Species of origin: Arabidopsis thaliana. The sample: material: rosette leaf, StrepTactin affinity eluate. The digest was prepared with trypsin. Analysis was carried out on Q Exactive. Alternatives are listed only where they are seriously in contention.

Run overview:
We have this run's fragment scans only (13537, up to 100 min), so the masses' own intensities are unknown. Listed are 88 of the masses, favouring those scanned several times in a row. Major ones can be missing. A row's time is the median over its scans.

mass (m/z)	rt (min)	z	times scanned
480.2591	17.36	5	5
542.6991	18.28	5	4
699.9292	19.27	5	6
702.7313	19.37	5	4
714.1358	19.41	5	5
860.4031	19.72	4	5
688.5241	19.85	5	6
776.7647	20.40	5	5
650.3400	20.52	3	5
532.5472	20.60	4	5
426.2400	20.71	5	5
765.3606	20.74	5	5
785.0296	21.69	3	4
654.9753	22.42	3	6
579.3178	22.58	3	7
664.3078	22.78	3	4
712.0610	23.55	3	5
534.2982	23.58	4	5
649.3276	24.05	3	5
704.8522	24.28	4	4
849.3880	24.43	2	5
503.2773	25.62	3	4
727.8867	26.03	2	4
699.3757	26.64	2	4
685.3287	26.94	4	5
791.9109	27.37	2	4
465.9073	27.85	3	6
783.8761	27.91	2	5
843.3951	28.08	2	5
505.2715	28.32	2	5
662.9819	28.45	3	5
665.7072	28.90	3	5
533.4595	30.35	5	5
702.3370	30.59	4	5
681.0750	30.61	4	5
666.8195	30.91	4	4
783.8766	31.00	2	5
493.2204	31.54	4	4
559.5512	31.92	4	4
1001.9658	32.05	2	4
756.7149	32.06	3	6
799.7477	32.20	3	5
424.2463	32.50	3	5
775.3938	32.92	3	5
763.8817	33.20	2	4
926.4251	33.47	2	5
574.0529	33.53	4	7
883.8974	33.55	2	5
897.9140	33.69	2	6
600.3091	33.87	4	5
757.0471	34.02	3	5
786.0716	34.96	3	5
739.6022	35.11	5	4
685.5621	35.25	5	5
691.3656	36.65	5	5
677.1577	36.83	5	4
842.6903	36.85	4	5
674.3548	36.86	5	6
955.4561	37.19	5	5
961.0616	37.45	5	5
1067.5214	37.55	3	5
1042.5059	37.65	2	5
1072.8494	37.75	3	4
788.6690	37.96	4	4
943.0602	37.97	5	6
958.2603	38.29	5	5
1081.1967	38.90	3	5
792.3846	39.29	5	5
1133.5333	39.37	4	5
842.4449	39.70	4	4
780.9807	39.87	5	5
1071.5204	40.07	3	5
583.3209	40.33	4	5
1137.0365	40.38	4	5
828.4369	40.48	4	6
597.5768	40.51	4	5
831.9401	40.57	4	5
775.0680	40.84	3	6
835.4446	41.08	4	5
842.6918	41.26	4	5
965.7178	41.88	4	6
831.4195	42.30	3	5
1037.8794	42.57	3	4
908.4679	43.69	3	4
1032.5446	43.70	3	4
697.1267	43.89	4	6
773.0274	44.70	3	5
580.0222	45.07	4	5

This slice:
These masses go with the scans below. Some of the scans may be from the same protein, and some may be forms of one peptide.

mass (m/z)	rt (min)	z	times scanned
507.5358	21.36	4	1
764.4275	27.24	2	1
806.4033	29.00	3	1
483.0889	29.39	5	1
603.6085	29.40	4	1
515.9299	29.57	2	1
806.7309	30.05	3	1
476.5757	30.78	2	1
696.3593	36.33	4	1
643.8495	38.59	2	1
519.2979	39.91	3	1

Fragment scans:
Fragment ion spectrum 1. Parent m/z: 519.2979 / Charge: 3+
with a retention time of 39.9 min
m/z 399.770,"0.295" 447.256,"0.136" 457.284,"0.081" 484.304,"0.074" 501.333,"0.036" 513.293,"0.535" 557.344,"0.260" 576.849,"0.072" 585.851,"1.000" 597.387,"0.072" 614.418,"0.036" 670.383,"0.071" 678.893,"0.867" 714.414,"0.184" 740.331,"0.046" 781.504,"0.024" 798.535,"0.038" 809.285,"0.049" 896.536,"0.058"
Ranking: {"QAWGSLDALIGRLR": "very strong, 99%"}
Source protein: Protein LIGHT-DEPENDENT SHORT HYPOCOTYLS 10 (LSH10, Q9S7R3) (or a close relative)
Marked peaks: 585.851 -> y11^2; 678.893 -> y12^2; 513.293 -> precursor-18^3; 399.770 -> y7^2; 557.344 -> y10^2; 714.414 -> y13^2; 457.284 -> y8^2; 484.304 -> y4-17; 597.387 -> y5-17; 576.849 -> y11-18^2; 670.383 -> y12-17^2; 896.536 -> y8-17; 740.331 -> b7-18; 798.535 -> y7; 614.418 -> y5; 501.333 -> y4; 781.504 -> y7-17

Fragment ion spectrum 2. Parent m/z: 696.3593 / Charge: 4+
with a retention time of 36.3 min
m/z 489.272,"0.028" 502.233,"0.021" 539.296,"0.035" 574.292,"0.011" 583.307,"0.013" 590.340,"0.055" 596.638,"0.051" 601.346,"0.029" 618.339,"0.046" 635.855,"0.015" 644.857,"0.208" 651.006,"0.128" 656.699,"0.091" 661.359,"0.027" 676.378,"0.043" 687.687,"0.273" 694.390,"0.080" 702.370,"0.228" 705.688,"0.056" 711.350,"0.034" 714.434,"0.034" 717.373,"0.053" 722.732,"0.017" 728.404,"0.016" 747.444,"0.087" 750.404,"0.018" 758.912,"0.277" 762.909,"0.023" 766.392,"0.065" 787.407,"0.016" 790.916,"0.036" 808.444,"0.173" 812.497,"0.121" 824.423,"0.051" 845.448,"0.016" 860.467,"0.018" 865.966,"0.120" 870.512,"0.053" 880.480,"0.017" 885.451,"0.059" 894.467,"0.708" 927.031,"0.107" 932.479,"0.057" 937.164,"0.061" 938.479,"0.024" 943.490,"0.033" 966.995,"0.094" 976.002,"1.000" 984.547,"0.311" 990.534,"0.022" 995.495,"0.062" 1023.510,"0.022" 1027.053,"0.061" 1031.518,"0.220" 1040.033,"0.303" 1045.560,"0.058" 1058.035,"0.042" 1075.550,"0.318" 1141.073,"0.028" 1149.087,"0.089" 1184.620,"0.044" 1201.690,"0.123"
Ranking: {"ALETAFAQYGDVIDSKIINDRETGR": "very strong, 99%"}
Source protein: Glycine-rich RNA-binding protein 7 (RBG7, Q03250)
Marked peaks: 976.002 -> y17^2; 894.467 -> y16^2; 1075.550 -> y19^2; 1040.033 -> y18^2; 758.912 -> y13^2; 702.370 -> y12^2; 1031.518 -> y18-17^2; 644.857 -> y11^2; 808.444 -> y14^2; 651.006 -> y17^3; 1201.690 -> y10; 865.966 -> y15^2; 966.995 -> y17-18^2; 1149.087 -> y20^2; 766.392 -> y20^3; 995.495 -> b9; 885.451 -> y16-18^2; 717.373 -> y19^3; 596.638 -> y16^3; 618.339 -> y5; 1184.620 -> y21^2; 539.296 -> y14^3; 601.346 -> y10^2; 750.404 -> y13-17^2; 635.855 -> y11-18^2

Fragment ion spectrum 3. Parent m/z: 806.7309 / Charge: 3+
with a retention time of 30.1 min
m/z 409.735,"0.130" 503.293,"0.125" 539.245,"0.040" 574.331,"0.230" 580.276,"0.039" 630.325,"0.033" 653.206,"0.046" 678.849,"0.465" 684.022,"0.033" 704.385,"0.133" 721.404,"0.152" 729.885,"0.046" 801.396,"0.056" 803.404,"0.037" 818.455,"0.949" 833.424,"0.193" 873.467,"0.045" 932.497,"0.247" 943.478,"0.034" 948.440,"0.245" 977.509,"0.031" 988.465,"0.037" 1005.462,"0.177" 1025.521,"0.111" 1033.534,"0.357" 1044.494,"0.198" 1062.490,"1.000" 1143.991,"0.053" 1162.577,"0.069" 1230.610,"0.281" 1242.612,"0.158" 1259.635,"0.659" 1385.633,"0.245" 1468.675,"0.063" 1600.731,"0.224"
Ranking: {"LRAAYEEN(deam)GGPPETNPFASGAIR": "very strong, 98%"}
Source protein: Protein LIGHT-DEPENDENT SHORT HYPOCOTYLS 10 (LSH10, Q9S7R3)
Marked peaks: 1062.490 -> b10; 818.455 -> y8; 1259.635 -> y12; 678.849 -> y13^2; 1033.534 -> y10; 932.497 -> y9; 948.440 -> b8; 1385.633 -> b13; 574.331 -> y6; 1600.731 -> b15; 1044.494 -> b10-18; 833.424 -> b7; 1005.462 -> b9; 1242.612 -> y12-17; 721.404 -> y7; 704.385 -> b6; 409.735 -> y8^2; 503.293 -> y5; 1162.577 -> y11; 1468.675 -> b14-18; 539.245 -> internal-PPETN; 580.276 -> b11^2; 630.325 -> y12^2

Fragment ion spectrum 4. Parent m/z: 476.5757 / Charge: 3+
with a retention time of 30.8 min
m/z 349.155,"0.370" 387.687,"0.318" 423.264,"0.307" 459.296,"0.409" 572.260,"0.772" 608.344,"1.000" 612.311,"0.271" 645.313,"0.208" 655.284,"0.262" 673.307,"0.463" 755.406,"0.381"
Ranking: {"RDWNTFGQYLK": "strong, 90%"}
Source protein: Protein LIGHT-DEPENDENT SHORT HYPOCOTYLS 10 (LSH10, Q9S7R3)
Marked peaks: 608.344 -> y5; 572.260 -> b4; 673.307 -> b5; 755.406 -> y6; 349.155 -> internal-GQY; 423.264 -> y3; 645.313 -> a5

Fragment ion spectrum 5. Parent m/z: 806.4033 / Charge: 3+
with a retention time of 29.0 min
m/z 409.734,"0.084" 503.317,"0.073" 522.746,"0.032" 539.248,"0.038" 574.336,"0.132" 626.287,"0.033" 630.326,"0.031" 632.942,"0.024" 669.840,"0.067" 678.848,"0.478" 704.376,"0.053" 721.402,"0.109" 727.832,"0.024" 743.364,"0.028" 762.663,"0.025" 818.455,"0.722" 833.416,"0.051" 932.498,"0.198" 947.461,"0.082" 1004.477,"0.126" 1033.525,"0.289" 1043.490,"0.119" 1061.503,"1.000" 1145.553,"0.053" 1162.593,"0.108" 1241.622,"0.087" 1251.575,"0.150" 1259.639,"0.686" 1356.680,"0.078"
Relative to scan 3, this peptide measures about 0.98 Da lighter. Shared peaks include scan 3's y7, y8, y8^2, y9, y11, y12, y12^2 and y13^2. Moved by the same mass: scan 3's b8 to 947.461, b9 to 1004.477, b10 to 1061.503.
Ranking: {"LRAAYEENGGPPETNPFASGAIR": "very strong, 99%"}
Source protein: Protein LIGHT-DEPENDENT SHORT HYPOCOTYLS 10 (LSH10, Q9S7R3)
Marked peaks: 1061.503 -> b10; 818.455 -> y8; 1259.639 -> y12; 678.848 -> y13^2; 932.498 -> y9; 574.336 -> y6; 1004.477 -> b9; 1043.490 -> b10-18; 721.402 -> y7; 1162.593 -> y11; 1241.622 -> y12-18; 409.734 -> y8^2; 947.461 -> b8; 1356.680 -> y13; 669.840 -> y13-18^2; 704.376 -> b6; 1145.553 -> y11-17; 833.416 -> b7; 539.248 -> internal-PPETN; 522.746 -> b10-17^2; 630.326 -> y12^2; 743.364 -> b14^2

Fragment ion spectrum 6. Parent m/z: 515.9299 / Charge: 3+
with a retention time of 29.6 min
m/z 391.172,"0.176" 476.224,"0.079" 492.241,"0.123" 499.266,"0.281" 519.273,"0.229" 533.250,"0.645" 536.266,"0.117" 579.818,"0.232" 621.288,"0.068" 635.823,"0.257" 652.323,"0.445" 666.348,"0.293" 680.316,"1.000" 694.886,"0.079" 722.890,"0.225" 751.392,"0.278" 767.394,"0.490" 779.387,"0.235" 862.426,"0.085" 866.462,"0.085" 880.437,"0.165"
Ranking: {"(fo)-SRGFGFVTFKDEK": "moderate, 65%", "S(fo)RGFGFVTFKDEK": "very weak, 20%"}
Localization is not certain.
Source protein: Glycine-rich RNA-binding protein 7 (RBG7, Q03250) (or a close relative)
Marked peaks for the first candidate: 680.316 -> b6; 533.250 -> b5; 767.394 -> y6; 652.323 -> a6; 666.348 -> y5; 751.392 -> a7; 635.823 -> b11^2; 779.387 -> b7; 519.273 -> y4; 880.437 -> b8; 862.426 -> b8-18; 866.462 -> y7; 476.224 -> b4

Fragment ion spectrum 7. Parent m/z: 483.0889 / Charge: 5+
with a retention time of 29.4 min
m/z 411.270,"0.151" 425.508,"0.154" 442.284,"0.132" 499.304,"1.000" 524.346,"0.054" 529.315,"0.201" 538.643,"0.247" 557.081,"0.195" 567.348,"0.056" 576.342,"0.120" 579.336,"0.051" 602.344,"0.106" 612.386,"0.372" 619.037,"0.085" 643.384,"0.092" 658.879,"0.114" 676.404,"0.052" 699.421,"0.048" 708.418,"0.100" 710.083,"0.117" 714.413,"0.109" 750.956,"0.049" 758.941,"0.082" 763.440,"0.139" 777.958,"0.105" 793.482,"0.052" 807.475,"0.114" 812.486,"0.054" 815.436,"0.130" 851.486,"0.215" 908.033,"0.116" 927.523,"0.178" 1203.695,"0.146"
Ranking: {"SVPTVIIFKGGEKKDSIIGAVPR": "very strong, 99%"}
Source protein: Thioredoxin M4, chloroplastic (At3g15360, Q9SEU6)
Marked peaks: 499.304 -> y5; 612.386 -> y6; 851.486 -> y16^2; 927.523 -> y9; 442.284 -> y4; 710.083 -> y20^3; 908.033 -> y17^2; 777.958 -> y15^2; 643.384 -> y18^3; 812.486 -> y8; 524.346 -> internal-PTVII; 676.404 -> y19^3

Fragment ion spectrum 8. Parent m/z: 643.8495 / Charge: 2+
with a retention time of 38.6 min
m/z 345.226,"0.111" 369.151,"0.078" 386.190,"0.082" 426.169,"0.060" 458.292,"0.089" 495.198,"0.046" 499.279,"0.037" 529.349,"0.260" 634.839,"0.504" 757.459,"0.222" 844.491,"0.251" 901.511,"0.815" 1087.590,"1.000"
Ranking: {"QAWGSLDALIGR": "very strong, 99%"}
Source protein: Protein LIGHT-DEPENDENT SHORT HYPOCOTYLS 10 (LSH10, Q9S7R3) (or a close relative)
Marked peaks: 1087.590 -> y10; 901.511 -> y9; 634.839 -> precursor-18^2; 529.349 -> y5; 844.491 -> y8; 757.459 -> y7; 345.226 -> y3; 386.190 -> b3; 369.151 -> b3-17

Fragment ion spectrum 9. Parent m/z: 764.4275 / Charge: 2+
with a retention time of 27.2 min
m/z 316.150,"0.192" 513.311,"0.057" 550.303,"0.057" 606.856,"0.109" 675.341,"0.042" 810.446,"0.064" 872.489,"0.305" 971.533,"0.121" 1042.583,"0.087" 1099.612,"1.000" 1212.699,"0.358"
Ranking: {"DSIIGAVPRETLEK": "strong, 90%"}
Source protein: Thioredoxin M4, chloroplastic (At3g15360, Q9SEU6)
Marked peaks: 1099.612 -> y10; 1212.699 -> y11; 872.489 -> y7; 316.150 -> b3; 971.533 -> y8; 606.856 -> y11^2; 1042.583 -> y9; 550.303 -> y10^2

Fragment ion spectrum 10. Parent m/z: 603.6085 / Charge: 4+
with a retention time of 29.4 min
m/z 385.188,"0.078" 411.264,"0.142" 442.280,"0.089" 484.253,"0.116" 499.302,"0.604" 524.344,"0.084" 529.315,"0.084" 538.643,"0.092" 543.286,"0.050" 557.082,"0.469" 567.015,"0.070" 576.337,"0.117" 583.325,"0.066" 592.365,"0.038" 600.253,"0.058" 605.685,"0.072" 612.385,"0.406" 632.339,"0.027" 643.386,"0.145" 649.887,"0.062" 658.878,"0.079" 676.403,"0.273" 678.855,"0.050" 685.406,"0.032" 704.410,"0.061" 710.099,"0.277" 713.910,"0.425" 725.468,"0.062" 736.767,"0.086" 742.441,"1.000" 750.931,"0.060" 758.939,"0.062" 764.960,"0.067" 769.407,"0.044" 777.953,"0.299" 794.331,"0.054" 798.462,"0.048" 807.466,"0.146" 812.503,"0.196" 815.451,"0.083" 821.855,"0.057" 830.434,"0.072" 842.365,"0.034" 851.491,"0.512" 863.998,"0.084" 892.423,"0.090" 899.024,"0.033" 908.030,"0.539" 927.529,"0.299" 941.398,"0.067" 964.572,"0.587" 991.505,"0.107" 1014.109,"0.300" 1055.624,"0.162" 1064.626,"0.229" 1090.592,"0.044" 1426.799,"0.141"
Same neutral mass as scan 7, in a different charge state and at about the same time. The peaks in common include scan 7's y8, y9, y15^2, y16^2, y17^2, y18^3, y19^3 and y20^3.
Ranking: {"SVPTVIIFKGGEKKDSIIGAVPR": "very strong, 99%"}
Source protein: Thioredoxin M4, chloroplastic (At3g15360, Q9SEU6)
Marked peaks: 742.441 -> y21^3; 499.302 -> y5; 964.572 -> y18^2; 908.030 -> y17^2; 851.491 -> y16^2; 557.082 -> y21^4; 713.910 -> y14^2; 612.385 -> y6; 1014.109 -> y19^2; 777.953 -> y15^2; 927.529 -> y9; 710.099 -> y20^3; 676.403 -> y19^3; 1064.626 -> y20^2; 812.503 -> y8; 1055.624 -> y10; 643.386 -> y18^3; 411.264 -> internal-PTVI; 1426.799 -> y14; 442.280 -> y4; 524.344 -> internal-PTVII; 605.685 -> y17^3; 725.468 -> y7; 592.365 -> y11^2; 899.024 -> y17-18^2; 685.406 -> y13^2

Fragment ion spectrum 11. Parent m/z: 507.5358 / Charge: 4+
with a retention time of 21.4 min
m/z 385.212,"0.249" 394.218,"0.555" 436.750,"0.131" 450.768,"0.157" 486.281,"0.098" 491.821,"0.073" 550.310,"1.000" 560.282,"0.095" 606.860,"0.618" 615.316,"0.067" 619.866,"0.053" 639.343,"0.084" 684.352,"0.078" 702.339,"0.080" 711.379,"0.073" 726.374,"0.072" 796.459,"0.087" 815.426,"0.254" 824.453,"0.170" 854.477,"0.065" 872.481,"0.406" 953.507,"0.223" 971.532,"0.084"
Relative to scan 9, this peptide measures about 499.27 Da heavier. Shared peaks include that scan's y7, y10^2 and y11^2. Moved by the same mass: that scan's b3 to 815.426 (b8 here).
Ranking: {"GGEKKDSIIGAVPRETLEK": "strong, 90%"}
Source protein: Thioredoxin M4, chloroplastic (At3g15360, Q9SEU6)
Marked peaks: 550.310 -> y10^2; 606.860 -> y11^2; 872.481 -> y7; 815.426 -> b8; 436.750 -> y7^2; 486.281 -> y8^2; 702.339 -> b7; 615.316 -> b6; 854.477 -> y7-18

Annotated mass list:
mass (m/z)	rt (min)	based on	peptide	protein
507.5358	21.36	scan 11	GGEKKDSIIGAVPRETLEK	At3g15360
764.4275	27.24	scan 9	DSIIGAVPRETLEK	At3g15360
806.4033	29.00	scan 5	LRAAYEENGGPPETNPFASGAIR	LSH10
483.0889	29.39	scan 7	SVPTVIIFKGGEKKDSIIGAVPR	At3g15360
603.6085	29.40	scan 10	SVPTVIIFKGGEKKDSIIGAVPR	At3g15360
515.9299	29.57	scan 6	(fo)-SRGFGFVTFKDEK (site uncertain)	RBG7 (or a close relative)
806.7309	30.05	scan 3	LRAAYEEN(deam)GGPPETNPFASGAIR	LSH10
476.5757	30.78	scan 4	RDWNTFGQYLK	LSH10
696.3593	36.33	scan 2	ALETAFAQYGDVIDSKIINDRETGR	RBG7
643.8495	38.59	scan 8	QAWGSLDALIGR	LSH10 (or a close relative)
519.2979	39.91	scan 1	QAWGSLDALIGRLR	LSH10 (or a close relative)

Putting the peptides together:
- Scans 1, 3, 4, 5 and 8: 4 peptides of Protein LIGHT-DEPENDENT SHORT HYPOCOTYLS 10 (LSH10, Q9S7R3). These scans cover residues 32-42 and 96-130 of its 177 residues. 2 of the peptides could also come from a close relative.
- Scans 2 and 6: 2 peptides of Glycine-rich RNA-binding protein 7 (RBG7, Q03250). These scans cover residues 23-60 of its 176 residues. 1 of the peptides could also come from a close relative.
- Scans 7, 9, 10 and 11: 3 peptides of Thioredoxin M4, chloroplastic (At3g15360, Q9SEU6). These scans cover residues 158-185 of its 193 residues.